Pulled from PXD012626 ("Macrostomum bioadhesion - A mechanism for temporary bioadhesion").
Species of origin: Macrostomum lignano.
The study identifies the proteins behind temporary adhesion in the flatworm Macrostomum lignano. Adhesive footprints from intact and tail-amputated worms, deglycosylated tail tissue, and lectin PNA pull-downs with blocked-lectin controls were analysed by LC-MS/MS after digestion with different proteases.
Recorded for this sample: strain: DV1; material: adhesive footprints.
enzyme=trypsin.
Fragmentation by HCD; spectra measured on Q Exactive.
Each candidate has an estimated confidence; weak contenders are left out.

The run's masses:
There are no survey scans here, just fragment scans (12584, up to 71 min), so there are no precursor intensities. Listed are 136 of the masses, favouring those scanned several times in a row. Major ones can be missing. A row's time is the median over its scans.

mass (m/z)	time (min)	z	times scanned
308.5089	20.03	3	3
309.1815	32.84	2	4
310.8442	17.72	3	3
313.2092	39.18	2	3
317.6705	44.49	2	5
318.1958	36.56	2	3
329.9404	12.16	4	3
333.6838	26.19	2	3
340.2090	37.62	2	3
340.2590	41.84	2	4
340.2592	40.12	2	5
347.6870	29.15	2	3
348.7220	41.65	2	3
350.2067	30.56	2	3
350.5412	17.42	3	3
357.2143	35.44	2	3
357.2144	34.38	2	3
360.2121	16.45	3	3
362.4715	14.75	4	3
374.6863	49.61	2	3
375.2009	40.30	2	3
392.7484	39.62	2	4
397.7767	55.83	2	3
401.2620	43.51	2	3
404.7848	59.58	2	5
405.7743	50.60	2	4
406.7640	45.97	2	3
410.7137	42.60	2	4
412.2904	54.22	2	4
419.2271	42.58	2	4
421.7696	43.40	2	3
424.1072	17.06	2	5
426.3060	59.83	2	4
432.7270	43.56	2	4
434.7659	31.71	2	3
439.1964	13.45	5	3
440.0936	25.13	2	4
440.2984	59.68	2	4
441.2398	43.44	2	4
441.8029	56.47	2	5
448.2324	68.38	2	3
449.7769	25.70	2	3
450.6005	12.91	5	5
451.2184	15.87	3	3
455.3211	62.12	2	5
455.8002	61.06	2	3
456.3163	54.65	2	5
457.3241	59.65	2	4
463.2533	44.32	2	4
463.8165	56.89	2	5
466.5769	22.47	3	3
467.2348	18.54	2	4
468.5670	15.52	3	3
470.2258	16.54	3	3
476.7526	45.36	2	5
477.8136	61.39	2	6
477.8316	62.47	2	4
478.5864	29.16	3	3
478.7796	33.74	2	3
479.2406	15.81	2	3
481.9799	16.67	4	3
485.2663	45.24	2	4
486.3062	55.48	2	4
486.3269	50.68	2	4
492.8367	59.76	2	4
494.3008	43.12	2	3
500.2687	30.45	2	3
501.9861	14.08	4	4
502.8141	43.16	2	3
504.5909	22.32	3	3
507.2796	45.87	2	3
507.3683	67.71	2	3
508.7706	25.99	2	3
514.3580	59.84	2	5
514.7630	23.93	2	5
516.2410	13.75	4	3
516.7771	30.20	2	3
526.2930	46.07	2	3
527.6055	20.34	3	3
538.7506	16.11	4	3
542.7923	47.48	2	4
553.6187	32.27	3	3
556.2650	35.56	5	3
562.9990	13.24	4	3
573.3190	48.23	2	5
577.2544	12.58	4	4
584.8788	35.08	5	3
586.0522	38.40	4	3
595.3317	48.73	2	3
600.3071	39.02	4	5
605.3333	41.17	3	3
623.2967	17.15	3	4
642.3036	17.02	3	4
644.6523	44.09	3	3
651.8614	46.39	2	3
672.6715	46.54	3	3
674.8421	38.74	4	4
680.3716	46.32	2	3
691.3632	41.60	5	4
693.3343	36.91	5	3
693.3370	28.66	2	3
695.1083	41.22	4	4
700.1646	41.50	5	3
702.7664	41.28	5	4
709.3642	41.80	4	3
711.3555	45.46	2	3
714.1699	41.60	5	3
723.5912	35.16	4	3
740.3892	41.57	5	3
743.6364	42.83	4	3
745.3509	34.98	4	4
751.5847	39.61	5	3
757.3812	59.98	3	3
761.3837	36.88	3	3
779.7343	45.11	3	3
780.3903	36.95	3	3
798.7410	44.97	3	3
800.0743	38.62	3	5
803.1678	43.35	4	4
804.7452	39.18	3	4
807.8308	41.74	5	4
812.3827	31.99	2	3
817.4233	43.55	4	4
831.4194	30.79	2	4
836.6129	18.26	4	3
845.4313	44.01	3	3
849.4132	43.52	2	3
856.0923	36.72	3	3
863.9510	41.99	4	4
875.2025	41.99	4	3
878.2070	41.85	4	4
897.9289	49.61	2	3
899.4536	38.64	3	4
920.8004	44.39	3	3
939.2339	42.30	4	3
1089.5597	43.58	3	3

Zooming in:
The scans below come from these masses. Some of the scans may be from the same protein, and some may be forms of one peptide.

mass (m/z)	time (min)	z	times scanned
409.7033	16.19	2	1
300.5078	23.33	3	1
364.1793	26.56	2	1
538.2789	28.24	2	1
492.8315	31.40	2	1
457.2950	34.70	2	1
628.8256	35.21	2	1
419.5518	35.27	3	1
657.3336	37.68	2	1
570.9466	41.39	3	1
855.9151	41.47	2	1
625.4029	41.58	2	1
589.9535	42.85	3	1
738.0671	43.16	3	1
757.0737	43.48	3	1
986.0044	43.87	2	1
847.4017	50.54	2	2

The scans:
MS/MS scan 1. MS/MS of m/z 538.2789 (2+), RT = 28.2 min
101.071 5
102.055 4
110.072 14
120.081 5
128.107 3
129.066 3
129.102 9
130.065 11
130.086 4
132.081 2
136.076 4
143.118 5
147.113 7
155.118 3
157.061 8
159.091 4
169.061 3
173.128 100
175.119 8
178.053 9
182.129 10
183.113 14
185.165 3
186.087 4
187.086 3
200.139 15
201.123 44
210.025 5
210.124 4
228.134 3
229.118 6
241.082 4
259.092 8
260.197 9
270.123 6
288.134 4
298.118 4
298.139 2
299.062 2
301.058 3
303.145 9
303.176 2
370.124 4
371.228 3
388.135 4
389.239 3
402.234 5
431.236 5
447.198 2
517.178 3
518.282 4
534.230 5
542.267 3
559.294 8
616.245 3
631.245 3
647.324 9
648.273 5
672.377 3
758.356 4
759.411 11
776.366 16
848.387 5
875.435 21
Top hit: SLVEEEELK
Est. probability: 0.99
Could also be: none close
What each peak is: Imm-E at 102.055 | y_1-H2O at 129.102 | y_1-NH3 at 130.086 | y_1 at 147.113 | a_2 at 173.128 | b_2-H2O at 183.113 | b_2 at 201.123 | internal VE at 229.118 | internal EE-H2O at 241.082 | internal EE at 259.092 | y_2 at 260.197 | internal EEE-H2O at 370.124 | y_3-H2O at 371.228 | internal EEE at 388.135 | y_3 at 389.239 | internal EEEE at 517.178 | y_4 at 518.282 | y_5 at 647.324 | y_6-H2O at 758.356 | y_6 at 776.366 | y_7 at 875.435

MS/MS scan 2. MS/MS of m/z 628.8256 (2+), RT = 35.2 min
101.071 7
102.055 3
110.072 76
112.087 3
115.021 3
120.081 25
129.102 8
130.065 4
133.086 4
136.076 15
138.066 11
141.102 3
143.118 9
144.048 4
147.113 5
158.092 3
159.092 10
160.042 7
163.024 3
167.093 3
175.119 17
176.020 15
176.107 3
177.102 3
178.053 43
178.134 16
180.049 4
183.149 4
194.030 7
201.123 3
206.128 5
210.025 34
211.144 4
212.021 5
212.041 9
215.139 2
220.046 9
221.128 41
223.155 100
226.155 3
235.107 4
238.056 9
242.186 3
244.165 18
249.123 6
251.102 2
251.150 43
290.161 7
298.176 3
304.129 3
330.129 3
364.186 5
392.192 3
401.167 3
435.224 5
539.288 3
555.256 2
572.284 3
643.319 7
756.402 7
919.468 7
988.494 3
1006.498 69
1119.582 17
Top hit: HISYIAYFSR
Est. probability: 0.99
Could also be: none close
What each peak is: Imm-H at 110.072 | Imm-R-NH3 at 112.087 | Imm-F at 120.081 | Imm-Y at 136.076 | y_1-NH3 at 158.092 | y_1 at 175.119 | internal IS at 201.123 | a_2 at 223.155 | internal AY at 235.107 | internal SY at 251.102 | b_2 at 251.150 | internal ISY at 364.186 | y_3-NH3 at 392.192 | internal SYIA at 435.224 | y_4-NH3 at 555.256 | y_4 at 572.284 | y_5 at 643.319 | y_6 at 756.402 | y_7 at 919.468 | y_8-H2O at 988.494 | y_8 at 1006.498 | y_9 at 1119.582

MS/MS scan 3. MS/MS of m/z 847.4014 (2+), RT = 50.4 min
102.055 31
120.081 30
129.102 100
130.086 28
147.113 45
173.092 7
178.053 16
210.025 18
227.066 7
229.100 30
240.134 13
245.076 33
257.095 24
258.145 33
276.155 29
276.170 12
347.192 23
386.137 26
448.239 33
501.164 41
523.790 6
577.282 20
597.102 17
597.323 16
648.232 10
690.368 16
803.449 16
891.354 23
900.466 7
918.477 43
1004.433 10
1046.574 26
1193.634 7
Top hit: C(pyrocam)IEDFKDLLETAEK
Est. probability: 0.75
Could also be: none close
What each peak is: Imm-E at 102.055 | Imm-F at 120.081 | y_1-H2O at 129.102 | y_1-NH3 at 130.086 | y_1 at 147.113 | internal TA at 173.092 | internal ED-H2O at 227.066 | a_2 at 229.100 | internal ED at 245.076 | b_2 at 257.095 | y_2-H2O at 258.145 | y_2 at 276.155 | internal FK at 276.170 | y_3 at 347.192 | b_3 at 386.137 | y_4 at 448.239 | b_4 at 501.164 | y_9++ at 523.790 | y_5 at 577.282 | y_10++ at 597.323 | b_5 at 648.232 | y_6 at 690.368 | y_7 at 803.449 | b_7 at 891.354 | y_8-H2O at 900.466 | y_8 at 918.477 | b_8 at 1004.433 | y_9 at 1046.574 | y_10 at 1193.634

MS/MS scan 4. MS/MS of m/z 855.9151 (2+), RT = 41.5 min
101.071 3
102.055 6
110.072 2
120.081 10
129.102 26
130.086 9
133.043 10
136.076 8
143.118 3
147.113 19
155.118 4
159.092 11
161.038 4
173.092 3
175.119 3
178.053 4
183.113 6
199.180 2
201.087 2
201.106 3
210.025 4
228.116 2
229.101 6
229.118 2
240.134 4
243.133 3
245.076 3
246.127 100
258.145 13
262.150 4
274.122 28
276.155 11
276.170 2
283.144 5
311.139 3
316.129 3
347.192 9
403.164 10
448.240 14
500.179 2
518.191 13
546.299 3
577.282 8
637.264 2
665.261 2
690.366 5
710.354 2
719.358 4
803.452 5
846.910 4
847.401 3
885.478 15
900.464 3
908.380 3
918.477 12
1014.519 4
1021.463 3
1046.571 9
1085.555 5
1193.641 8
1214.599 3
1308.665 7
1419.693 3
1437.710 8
Top hit: C(cam)IEDFKDLLETAEK
Est. probability: 0.99
Could also be: none close
What each peak is: Imm-E at 102.055 | Imm-F at 120.081 | y_1-H2O at 129.102 | y_1-NH3 at 130.086 | a_1 at 133.043 | y_1 at 147.113 | internal TA at 173.092 | internal AE at 201.087 | internal DL at 229.118 | internal IE at 243.133 | internal ED at 245.076 | a_2 at 246.127 | y_2-H2O at 258.145 | b_2 at 274.122 | y_2 at 276.155 | internal FK at 276.170 | y_3 at 347.192 | b_3 at 403.164 | y_4 at 448.240 | b_4-H2O at 500.179 | b_4 at 518.191 | y_5 at 577.282 | a_5 at 637.264 | b_5 at 665.261 | y_6 at 690.366 | y_12-H2O++ at 710.354 | y_12++ at 719.358 | y_7 at 803.452 | precursor-H2O++ at 846.910 | precursor-NH3++ at 847.401 | y_8-H2O at 900.464 | b_7 at 908.380 | y_8 at 918.477 | b_8 at 1021.463 | y_9 at 1046.571 | y_10 at 1193.641 | y_11 at 1308.665 | y_12-H2O at 1419.693 | y_12 at 1437.710

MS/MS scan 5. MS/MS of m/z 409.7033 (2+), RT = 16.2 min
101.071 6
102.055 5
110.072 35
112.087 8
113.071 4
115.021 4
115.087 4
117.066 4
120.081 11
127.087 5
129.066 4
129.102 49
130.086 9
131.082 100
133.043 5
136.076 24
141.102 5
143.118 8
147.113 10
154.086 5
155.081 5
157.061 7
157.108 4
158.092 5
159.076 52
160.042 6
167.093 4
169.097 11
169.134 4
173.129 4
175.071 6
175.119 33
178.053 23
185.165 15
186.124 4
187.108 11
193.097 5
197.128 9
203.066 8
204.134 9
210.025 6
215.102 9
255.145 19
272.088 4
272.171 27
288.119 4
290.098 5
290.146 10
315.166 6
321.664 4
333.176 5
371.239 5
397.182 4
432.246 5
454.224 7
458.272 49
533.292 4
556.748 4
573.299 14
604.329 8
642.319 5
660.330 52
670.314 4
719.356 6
Top hit: SASDSVPR
Est. probability: 0.99
Could also be: none close
What each peak is: Imm-R-NH3 at 112.087 | a_2 at 131.082 | y_1-H2O at 157.108 | y_1-NH3 at 158.092 | b_2 at 159.076 | internal SV-H2O at 169.097 | internal VP-CO at 169.134 | internal SD-CO at 175.071 | y_1 at 175.119 | internal SV at 187.108 | internal VP at 197.128 | internal SD at 203.066 | y_2-NH3 at 255.145 | internal SDS-H2O at 272.088 | y_2 at 272.171 | internal SDS at 290.098 | y_6-H2O++ at 321.664 | y_3 at 371.239 | y_4 at 458.272 | y_5 at 573.299 | y_6-H2O at 642.319 | y_6 at 660.330
Likely co-fragmented peptide: VDATVEGK/2 at m/z 409.72, with y_1 at 147.113 | y_2 at 204.134 | b_2 at 215.102 | y_3 at 333.176 | y_4 at 432.246 | y_5 at 533.292 | y_6 at 604.329 | y_7 at 719.356

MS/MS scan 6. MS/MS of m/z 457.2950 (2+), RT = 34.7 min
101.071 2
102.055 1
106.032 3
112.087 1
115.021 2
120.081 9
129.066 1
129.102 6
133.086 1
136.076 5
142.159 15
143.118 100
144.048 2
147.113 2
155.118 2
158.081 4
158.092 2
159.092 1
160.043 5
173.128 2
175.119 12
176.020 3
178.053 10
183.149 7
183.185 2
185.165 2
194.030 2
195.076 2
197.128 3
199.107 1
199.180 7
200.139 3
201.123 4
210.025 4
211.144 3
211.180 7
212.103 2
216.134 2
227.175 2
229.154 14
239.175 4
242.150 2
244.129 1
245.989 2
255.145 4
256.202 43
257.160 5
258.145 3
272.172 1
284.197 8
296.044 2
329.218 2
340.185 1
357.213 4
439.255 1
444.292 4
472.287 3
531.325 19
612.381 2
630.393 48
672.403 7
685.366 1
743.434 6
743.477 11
Top hit: (cam)-LLVSGLVR
Est. probability: 0.90
Could also be: none close
What each peak is: Imm-R-NH3 at 112.087 | a_1 at 143.118 | y_1-NH3 at 158.092 | y_1 at 175.119 | internal VSG at 244.129 | a_2 at 256.202 | y_2-NH3 at 257.160 | internal SGL at 258.145 | b_2 at 284.197 | internal LVSG at 357.213 | y_4 at 444.292 | y_5 at 531.325 | y_6-H2O at 612.381 | y_6 at 630.393 | y_7 at 743.477

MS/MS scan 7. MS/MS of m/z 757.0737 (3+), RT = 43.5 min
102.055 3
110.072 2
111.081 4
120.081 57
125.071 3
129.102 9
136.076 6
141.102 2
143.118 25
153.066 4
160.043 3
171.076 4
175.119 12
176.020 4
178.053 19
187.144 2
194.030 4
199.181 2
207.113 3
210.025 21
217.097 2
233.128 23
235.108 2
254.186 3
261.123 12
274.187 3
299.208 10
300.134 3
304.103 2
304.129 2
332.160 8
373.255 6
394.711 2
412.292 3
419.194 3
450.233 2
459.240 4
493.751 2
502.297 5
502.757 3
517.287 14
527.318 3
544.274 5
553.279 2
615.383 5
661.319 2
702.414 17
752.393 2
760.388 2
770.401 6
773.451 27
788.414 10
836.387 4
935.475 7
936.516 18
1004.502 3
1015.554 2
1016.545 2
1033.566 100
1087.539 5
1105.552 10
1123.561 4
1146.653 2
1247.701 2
Top hit: (cam)-LKIDSSSFSTLPYASLEVVR
Est. probability: 0.70
Could also be: LK(cam)IDSSSFSTLPYASLEVVR (0.05)
What each peak is, taking the likeliest candidate: Imm-E at 102.055 | Imm-F at 120.081 | Imm-Y at 136.076 | b_2-H2O++ at 141.102 | a_1 at 143.118 | y_1 at 175.119 | internal SF-CO at 207.113 | internal SF-H2O at 217.097 | internal PY-CO at 233.128 | internal SF at 235.108 | internal PY at 261.123 | y_2 at 274.187 | b_2 at 299.208 | internal PYA at 332.160 | y_3 at 373.255 | b_7++ at 394.711 | b_3 at 412.292 | internal PYAS at 419.194 | b_8-H2O++ at 459.240 | y_4 at 502.297 | b_9-H2O++ at 502.757 | y_9++ at 517.287 | b_4 at 527.318 | b_10-H2O++ at 553.279 | y_5 at 615.383 | internal PYASLE at 661.319 | y_6 at 702.414 | b_7-H2O at 770.401 | y_7 at 773.451 | b_7 at 788.414 | b_8 at 935.475 | y_8 at 936.516 | b_9-H2O at 1004.502 | y_9-H2O at 1015.554 | y_9-NH3 at 1016.545 | y_9 at 1033.566 | b_10-H2O at 1105.552 | b_10 at 1123.561 | y_10 at 1146.653 | y_11 at 1247.701

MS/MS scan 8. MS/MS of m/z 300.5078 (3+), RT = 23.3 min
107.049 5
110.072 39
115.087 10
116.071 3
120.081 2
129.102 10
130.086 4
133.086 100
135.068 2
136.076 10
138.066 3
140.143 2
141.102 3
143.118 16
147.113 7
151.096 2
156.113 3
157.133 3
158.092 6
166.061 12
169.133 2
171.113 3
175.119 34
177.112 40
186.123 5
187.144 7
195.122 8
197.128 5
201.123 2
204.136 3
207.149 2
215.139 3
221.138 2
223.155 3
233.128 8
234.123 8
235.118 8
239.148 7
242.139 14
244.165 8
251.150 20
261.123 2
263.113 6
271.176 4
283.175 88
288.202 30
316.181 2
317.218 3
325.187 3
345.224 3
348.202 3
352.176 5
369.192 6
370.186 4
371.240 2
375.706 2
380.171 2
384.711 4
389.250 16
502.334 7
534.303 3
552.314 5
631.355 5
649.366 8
Top hit: IHPYTIR
Est. probability: 0.99
Could also be: none close
What each peak is: Imm-H at 110.072 | Imm-Y at 136.076 | y_1-NH3 at 158.092 | y_1 at 175.119 | y_3-H2O++ at 186.123 | a_2 at 223.155 | b_2 at 251.150 | y_2-NH3 at 271.176 | y_2 at 288.202 | y_5-H2O++ at 316.181 | y_5++ at 325.187 | b_3 at 348.202 | y_3-H2O at 371.240 | y_6-H2O++ at 384.711 | y_3 at 389.250 | y_4-H2O at 534.303 | y_4 at 552.314 | y_5-H2O at 631.355 | y_5 at 649.366

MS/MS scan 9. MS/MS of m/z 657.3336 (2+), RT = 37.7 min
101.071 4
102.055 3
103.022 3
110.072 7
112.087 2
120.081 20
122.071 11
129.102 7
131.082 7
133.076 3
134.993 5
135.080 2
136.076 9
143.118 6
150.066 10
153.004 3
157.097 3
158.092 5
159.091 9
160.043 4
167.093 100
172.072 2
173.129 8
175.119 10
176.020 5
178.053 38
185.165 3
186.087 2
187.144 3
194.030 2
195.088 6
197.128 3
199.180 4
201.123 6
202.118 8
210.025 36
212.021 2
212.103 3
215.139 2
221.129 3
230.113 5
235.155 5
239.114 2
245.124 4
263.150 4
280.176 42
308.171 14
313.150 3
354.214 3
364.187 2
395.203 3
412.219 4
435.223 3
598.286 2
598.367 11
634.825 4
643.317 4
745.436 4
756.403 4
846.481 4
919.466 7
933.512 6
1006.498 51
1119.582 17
Compared with scan 2, the neutral mass is about 57.02 Da heavier. Shared peaks include scan 2's y_1, y_5, y_6, y_7, y_8 and y_9. Shifted by that mass: scan 2's b_2 to 308.171.
Top hit: H(cam)ISYIAYFSR
Est. probability: 0.75
Could also be: (cam)-HISYIAYFSR (0.15)
What each peak is, taking the likeliest candidate: Imm-H at 110.072 | Imm-R-NH3 at 112.087 | Imm-F at 120.081 | Imm-Y at 136.076 | y_1-NH3 at 158.092 | a_1 at 167.093 | internal IS-CO at 173.129 | y_1 at 175.119 | internal IS at 201.123 | y_2-NH3 at 245.124 | a_2 at 280.176 | b_2 at 308.171 | internal ISY at 364.187 | b_3 at 395.203 | internal SYIA at 435.223 | y_5 at 643.317 | y_6 at 756.403 | y_7 at 919.466 | y_8 at 1006.498 | y_9 at 1119.582

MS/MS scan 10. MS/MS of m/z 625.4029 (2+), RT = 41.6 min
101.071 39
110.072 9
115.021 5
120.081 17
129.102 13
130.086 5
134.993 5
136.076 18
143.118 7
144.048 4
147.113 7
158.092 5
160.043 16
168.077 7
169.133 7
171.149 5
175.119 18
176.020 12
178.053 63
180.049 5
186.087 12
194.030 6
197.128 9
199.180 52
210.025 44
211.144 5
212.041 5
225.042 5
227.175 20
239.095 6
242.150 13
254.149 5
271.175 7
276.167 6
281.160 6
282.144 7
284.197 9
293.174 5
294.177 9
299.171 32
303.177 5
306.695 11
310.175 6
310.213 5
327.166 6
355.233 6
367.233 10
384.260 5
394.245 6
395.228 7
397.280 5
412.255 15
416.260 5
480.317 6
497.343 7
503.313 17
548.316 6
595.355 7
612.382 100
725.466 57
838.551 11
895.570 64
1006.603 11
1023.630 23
Top hit: LLQGIIPVIQR
Est. probability: 0.99
Could also be: none close
What each peak is: Imm-Q at 101.071 | y_1-NH3 at 158.092 | internal PV-CO at 169.133 | y_1 at 175.119 | internal QG at 186.087 | internal PV at 197.128 | a_2 at 199.180 | internal IP at 211.144 | b_2 at 227.175 | internal LQ at 242.150 | internal GII at 284.197 | internal LQG at 299.171 | y_2 at 303.177 | y_5++ at 306.695 | internal IPV at 310.213 | b_3 at 355.233 | a_4 at 384.260 | b_4-H2O at 394.245 | b_4-NH3 at 395.228 | b_4 at 412.255 | y_3 at 416.260 | y_5-NH3 at 595.355 | y_5 at 612.382 | y_6 at 725.466 | y_7 at 838.551 | y_8 at 895.570 | y_9-NH3 at 1006.603 | y_9 at 1023.630

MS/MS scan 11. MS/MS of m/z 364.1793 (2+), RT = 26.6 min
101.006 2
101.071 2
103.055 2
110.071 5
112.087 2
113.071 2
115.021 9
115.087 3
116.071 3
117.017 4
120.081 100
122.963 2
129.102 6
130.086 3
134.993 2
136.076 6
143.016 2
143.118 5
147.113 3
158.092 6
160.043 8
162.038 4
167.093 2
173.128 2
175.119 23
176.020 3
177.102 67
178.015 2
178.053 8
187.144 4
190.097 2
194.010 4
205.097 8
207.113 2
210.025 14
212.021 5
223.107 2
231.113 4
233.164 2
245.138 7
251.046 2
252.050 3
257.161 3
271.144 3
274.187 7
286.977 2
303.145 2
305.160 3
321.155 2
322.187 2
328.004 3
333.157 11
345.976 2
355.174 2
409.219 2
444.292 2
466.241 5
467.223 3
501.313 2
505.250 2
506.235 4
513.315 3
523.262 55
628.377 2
Top hit: GFGGSFR
Est. probability: 0.99
Could also be: none close
What each peak is: Imm-R-NH3 at 112.087 | Imm-F at 120.081 | y_1-NH3 at 158.092 | y_1 at 175.119 | a_2 at 177.102 | b_2 at 205.097 | y_2-NH3 at 305.160 | y_2 at 322.187 | precursor-H2O++ at 355.174 | y_3 at 409.219 | y_4 at 466.241 | y_5-H2O at 505.250 | y_5-NH3 at 506.235 | y_5 at 523.262

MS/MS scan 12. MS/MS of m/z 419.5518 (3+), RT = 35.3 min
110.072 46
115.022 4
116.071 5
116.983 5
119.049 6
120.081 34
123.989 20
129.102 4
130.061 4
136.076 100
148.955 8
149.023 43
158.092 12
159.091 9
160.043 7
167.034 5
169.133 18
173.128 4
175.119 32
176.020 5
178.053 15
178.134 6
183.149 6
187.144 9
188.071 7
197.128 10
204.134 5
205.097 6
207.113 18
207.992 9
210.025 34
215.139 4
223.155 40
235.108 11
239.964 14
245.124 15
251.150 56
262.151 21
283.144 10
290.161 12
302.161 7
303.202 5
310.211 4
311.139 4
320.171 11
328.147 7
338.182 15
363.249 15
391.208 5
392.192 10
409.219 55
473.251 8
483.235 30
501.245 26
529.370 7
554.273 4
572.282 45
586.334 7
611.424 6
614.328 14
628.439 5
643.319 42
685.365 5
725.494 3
Same neutral mass as scan 2, in a different charge state and at about the same time. The peaks in common include scan 2's b_2, y_1, y_4 and y_5.
Top hit: HISYIAYFSR
Est. probability: 0.99
Could also be: none close
What each peak is: Imm-H at 110.072 | Imm-F at 120.081 | Imm-Y at 136.076 | y_1-NH3 at 158.092 | y_1 at 175.119 | internal AY-CO at 207.113 | a_2 at 223.155 | internal AY at 235.108 | y_2-NH3 at 245.124 | b_2 at 251.150 | y_2 at 262.151 | internal YF-CO at 283.144 | internal YF at 311.139 | b_3-H2O at 320.171 | b_3 at 338.182 | y_3-H2O at 391.208 | y_3-NH3 at 392.192 | y_3 at 409.219 | a_4 at 473.251 | b_4-H2O at 483.235 | b_4 at 501.245 | y_4-H2O at 554.273 | y_4 at 572.282 | a_5 at 586.334 | b_5 at 614.328 | y_5 at 643.319 | b_6 at 685.365

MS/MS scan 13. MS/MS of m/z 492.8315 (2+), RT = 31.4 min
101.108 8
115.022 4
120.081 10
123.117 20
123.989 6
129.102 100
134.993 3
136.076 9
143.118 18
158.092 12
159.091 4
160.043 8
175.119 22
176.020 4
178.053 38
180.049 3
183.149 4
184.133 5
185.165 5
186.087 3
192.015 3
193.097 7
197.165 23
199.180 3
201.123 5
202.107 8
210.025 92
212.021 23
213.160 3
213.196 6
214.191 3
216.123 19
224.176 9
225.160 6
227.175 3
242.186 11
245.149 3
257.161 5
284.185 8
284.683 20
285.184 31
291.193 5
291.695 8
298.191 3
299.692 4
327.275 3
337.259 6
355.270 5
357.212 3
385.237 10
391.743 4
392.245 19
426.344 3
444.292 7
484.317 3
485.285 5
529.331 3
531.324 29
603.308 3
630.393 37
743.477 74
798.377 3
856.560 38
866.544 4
Compared with scan 6, this peptide measures about 71.07 Da heavier. The peaks in common include scan 6's y_1, y_4, y_5, y_6 and y_7. Moved by the same mass: that scan's b_2 to 355.270 (b_3 here).
Top hit: KLLVSGLVR
Est. probability: 0.99
Could also be: none close
What each peak is: a_1 at 101.108 | y_1-NH3 at 158.092 | y_1 at 175.119 | a_2 at 214.191 | b_2-H2O at 224.176 | b_2-NH3 at 225.160 | b_2 at 242.186 | y_2-NH3 at 257.161 | a_3 at 327.275 | b_3-H2O at 337.259 | b_3 at 355.270 | internal LVSG at 357.212 | y_4 at 444.292 | precursor-NH3++ at 484.317 | y_5 at 531.324 | y_6 at 630.393 | y_7 at 743.477 | y_8 at 856.560

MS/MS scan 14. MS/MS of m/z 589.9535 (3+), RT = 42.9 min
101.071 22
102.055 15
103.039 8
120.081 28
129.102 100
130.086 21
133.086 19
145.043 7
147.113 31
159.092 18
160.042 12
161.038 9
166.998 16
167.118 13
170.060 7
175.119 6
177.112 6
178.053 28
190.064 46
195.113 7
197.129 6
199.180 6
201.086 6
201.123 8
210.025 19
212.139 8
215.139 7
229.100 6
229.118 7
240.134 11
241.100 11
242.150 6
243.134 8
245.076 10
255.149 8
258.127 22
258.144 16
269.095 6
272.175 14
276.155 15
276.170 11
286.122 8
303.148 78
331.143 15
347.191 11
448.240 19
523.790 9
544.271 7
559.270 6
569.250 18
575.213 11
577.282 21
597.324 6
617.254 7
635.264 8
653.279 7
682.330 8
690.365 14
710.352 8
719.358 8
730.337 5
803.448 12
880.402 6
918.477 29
Against scan 4, this peptide measures about 57.02 Da heavier. Shared peaks include scan 4's y_2, y_3, y_4, y_5, y_6, y_7, y_8 and y_12++. Shifted by that mass: that scan's b_2 to 331.143, b_4 to 575.213.
Top hit: (cam)-C(cam)IEDFKDLLETAEK
Est. probability: 0.70
Could also be: none close
What each peak is: Imm-E at 102.055 | Imm-F at 120.081 | y_1-H2O at 129.102 | y_1-NH3 at 130.086 | y_1 at 147.113 | a_1 at 190.064 | internal AE at 201.086 | internal DL-CO at 201.123 | internal IE-CO at 215.139 | internal DL at 229.118 | internal IE at 243.134 | internal ED at 245.076 | y_2-H2O at 258.144 | y_2 at 276.155 | internal FK at 276.170 | a_2 at 303.148 | b_2 at 331.143 | y_3 at 347.191 | y_4 at 448.240 | y_9++ at 523.790 | y_5-H2O at 559.270 | b_4 at 575.213 | y_5 at 577.282 | y_10++ at 597.324 | y_6 at 690.365 | y_12-H2O++ at 710.352 | y_12++ at 719.358 | y_7 at 803.448 | y_8 at 918.477

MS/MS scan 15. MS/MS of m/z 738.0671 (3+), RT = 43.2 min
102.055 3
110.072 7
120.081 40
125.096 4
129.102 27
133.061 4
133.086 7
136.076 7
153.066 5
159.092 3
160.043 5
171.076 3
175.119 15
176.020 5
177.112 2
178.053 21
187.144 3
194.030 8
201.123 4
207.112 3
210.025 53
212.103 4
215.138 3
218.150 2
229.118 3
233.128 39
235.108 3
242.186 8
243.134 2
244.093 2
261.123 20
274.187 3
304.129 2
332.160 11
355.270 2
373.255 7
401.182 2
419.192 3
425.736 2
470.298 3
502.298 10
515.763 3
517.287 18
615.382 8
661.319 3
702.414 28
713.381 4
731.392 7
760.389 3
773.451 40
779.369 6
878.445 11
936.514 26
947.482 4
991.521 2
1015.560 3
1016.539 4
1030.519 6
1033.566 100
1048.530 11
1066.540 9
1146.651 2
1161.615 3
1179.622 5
Top hit: LKIDSSSFSTLPYASLEVVR
Est. probability: 0.99
Could also be: none close
What each peak is: Imm-E at 102.055 | Imm-F at 120.081 | Imm-Y at 136.076 | y_1 at 175.119 | internal TL-CO at 187.144 | internal SL at 201.123 | internal SF-CO at 207.112 | internal TL at 215.138 | internal ID at 229.118 | internal PY-CO at 233.128 | internal SF at 235.108 | b_2 at 242.186 | internal LE at 243.134 | internal PY at 261.123 | y_2 at 274.187 | internal PYA at 332.160 | b_3 at 355.270 | y_3 at 373.255 | internal PYAS at 419.192 | b_4 at 470.298 | y_4 at 502.298 | y_9++ at 517.287 | y_5 at 615.382 | internal PYASLE at 661.319 | y_6 at 702.414 | b_7-H2O at 713.381 | b_7 at 731.392 | y_7 at 773.451 | y_8 at 936.514 | b_9-H2O at 947.482 | y_9-H2O at 1015.560 | y_9-NH3 at 1016.539 | y_9 at 1033.566 | b_10-H2O at 1048.530 | b_10 at 1066.540 | y_10 at 1146.651 | b_11-H2O at 1161.615 | b_11 at 1179.622

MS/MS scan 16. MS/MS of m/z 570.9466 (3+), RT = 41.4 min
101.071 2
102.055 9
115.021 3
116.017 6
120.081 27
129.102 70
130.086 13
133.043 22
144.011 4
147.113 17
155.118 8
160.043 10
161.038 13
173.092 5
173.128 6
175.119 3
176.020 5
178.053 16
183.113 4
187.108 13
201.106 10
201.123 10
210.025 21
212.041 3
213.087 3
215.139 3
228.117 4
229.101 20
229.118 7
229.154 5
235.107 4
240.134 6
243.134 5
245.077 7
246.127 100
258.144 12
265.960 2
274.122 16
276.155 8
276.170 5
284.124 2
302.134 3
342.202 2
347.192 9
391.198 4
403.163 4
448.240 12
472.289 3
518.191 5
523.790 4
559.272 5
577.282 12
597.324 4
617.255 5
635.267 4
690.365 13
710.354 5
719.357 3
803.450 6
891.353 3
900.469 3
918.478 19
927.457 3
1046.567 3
Same neutral mass as scan 4, in a different charge state and at about the same time. The peaks in common include scan 4's y_3, y_4, y_5, y_6, y_7, y_8, y_9 and y_12++.
Top hit: C(cam)IEDFKDLLETAEK
Est. probability: 0.99
Could also be: none close
What each peak is: Imm-E at 102.055 | Imm-F at 120.081 | y_1-H2O at 129.102 | y_1-NH3 at 130.086 | a_1 at 133.043 | y_1 at 147.113 | internal TA at 173.092 | internal DL-CO at 201.123 | internal IE-CO at 215.139 | internal DL at 229.118 | internal IE at 243.134 | internal ED at 245.077 | a_2 at 246.127 | y_2-H2O at 258.144 | b_2 at 274.122 | y_2 at 276.155 | internal FK at 276.170 | internal ETA-H2O at 284.124 | internal ETA at 302.134 | internal DLL at 342.202 | y_3 at 347.192 | internal DFK at 391.198 | b_3 at 403.163 | y_4 at 448.240 | b_4 at 518.191 | y_9++ at 523.790 | y_5-H2O at 559.272 | y_5 at 577.282 | y_10++ at 597.324 | y_6 at 690.365 | y_12-H2O++ at 710.354 | y_12++ at 719.357 | y_7 at 803.450 | b_7-NH3 at 891.353 | y_8-H2O at 900.469 | y_8 at 918.478 | y_9 at 1046.567

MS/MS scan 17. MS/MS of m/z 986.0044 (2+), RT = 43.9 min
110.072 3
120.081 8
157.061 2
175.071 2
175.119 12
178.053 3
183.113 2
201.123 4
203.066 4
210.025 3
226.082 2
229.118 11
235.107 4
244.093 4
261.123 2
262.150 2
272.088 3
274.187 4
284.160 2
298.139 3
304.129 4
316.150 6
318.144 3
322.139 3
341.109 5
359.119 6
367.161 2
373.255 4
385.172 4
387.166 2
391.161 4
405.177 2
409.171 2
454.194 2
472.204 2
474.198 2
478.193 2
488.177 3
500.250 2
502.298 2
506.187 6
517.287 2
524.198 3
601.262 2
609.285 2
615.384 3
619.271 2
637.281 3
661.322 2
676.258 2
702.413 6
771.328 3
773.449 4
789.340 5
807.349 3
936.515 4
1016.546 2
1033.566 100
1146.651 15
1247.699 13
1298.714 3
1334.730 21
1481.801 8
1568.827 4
Compared with scan 15, the neutral mass is about 241.19 Da lighter. The peaks in common include scan 15's y_4, y_5, y_6, y_7, y_8, y_9, y_9++ and y_10. Moved by the same mass: scan 15's b_4 to 229.118 (b_2 here).
Top hit: IDSSSFSTLPYASLEVVR
Est. probability: 0.99
Could also be: none close
What each peak is: Imm-F at 120.081 | internal SS-H2O at 157.061 | internal SS at 175.071 | y_1 at 175.119 | a_2 at 201.123 | internal DS at 203.066 | b_2 at 229.118 | internal SF at 235.107 | internal PY at 261.123 | y_2 at 274.187 | b_3-H2O at 298.139 | internal SSF-H2O at 304.129 | b_3 at 316.150 | internal SSF at 322.139 | y_3 at 373.255 | b_4-H2O at 385.172 | internal SSSF at 409.171 | b_5-H2O at 472.204 | y_4 at 502.298 | y_9++ at 517.287 | a_6 at 609.285 | y_5 at 615.384 | b_6-H2O at 619.271 | b_6 at 637.281 | internal PYASLE at 661.322 | y_6 at 702.413 | y_7 at 773.449 | b_8-H2O at 807.349 | y_8 at 936.515 | y_9-NH3 at 1016.546 | y_9 at 1033.566 | y_10 at 1146.651 | y_11 at 1247.699 | y_12 at 1334.730 | y_13 at 1481.801 | y_14 at 1568.827

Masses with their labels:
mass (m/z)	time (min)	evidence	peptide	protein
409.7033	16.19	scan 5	SASDSVPR	VWFA domain-containing protein (A0A267FF17)
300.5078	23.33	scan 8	IHPYTIR	VWFA domain-containing protein (A0A267FF17)
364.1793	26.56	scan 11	GFGGSFR	vesicle-fusing ATPase (A0A1I8IKM7)
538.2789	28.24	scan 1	SLVEEEELK	VWFA domain-containing protein (A0A267FF17)
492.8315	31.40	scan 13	KLLVSGLVR	VWFA domain-containing protein (A0A267FF17)
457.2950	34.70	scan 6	(cam)-LLVSGLVR	VWFA domain-containing protein (A0A267FF17)
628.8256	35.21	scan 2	HISYIAYFSR	VWFA domain-containing protein (A0A267FF17)
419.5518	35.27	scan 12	HISYIAYFSR	VWFA domain-containing protein (A0A267FF17)
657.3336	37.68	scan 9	H(cam)ISYIAYFSR (site uncertain)	VWFA domain-containing protein (A0A267FF17)
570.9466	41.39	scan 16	C(cam)IEDFKDLLETAEK	VWFA domain-containing protein (A0A267FF17)
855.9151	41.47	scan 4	C(cam)IEDFKDLLETAEK	VWFA domain-containing protein (A0A267FF17)
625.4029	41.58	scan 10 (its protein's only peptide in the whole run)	LLQGIIPVIQR	Uncharacterized protein (A0A267E5A8) (rests on one peptide)
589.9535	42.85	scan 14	(cam)-C(cam)IEDFKDLLETAEK (uncertain)	VWFA domain-containing protein (A0A267FF17), if the peptide is right
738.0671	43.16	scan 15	LKIDSSSFSTLPYASLEVVR	VWFA domain-containing protein (A0A267FF17)
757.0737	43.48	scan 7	(cam)-LKIDSSSFSTLPYASLEVVR (uncertain)	VWFA domain-containing protein (A0A267FF17), if the peptide is right
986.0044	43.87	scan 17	IDSSSFSTLPYASLEVVR	VWFA domain-containing protein (A0A267FF17)
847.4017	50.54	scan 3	C(pyrocam)IEDFKDLLETAEK (uncertain)	VWFA domain-containing protein (A0A267FF17), if the peptide is right

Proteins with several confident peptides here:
- Scans 1, 2, 4, 5, 6, 8, 9, 12, 13, 15, 16 and 17: 9 peptides of VWFA domain-containing protein (BOX15_Mlig011403g2, A0A267FF17). These scans cover residues 1221-1227, 1234-1242, 1251-1259, 1267-1286, 1308-1315, 1365-1378 and 1382-1391 of its 1513 residues. Scans 3, 7 and 14 may belong here too.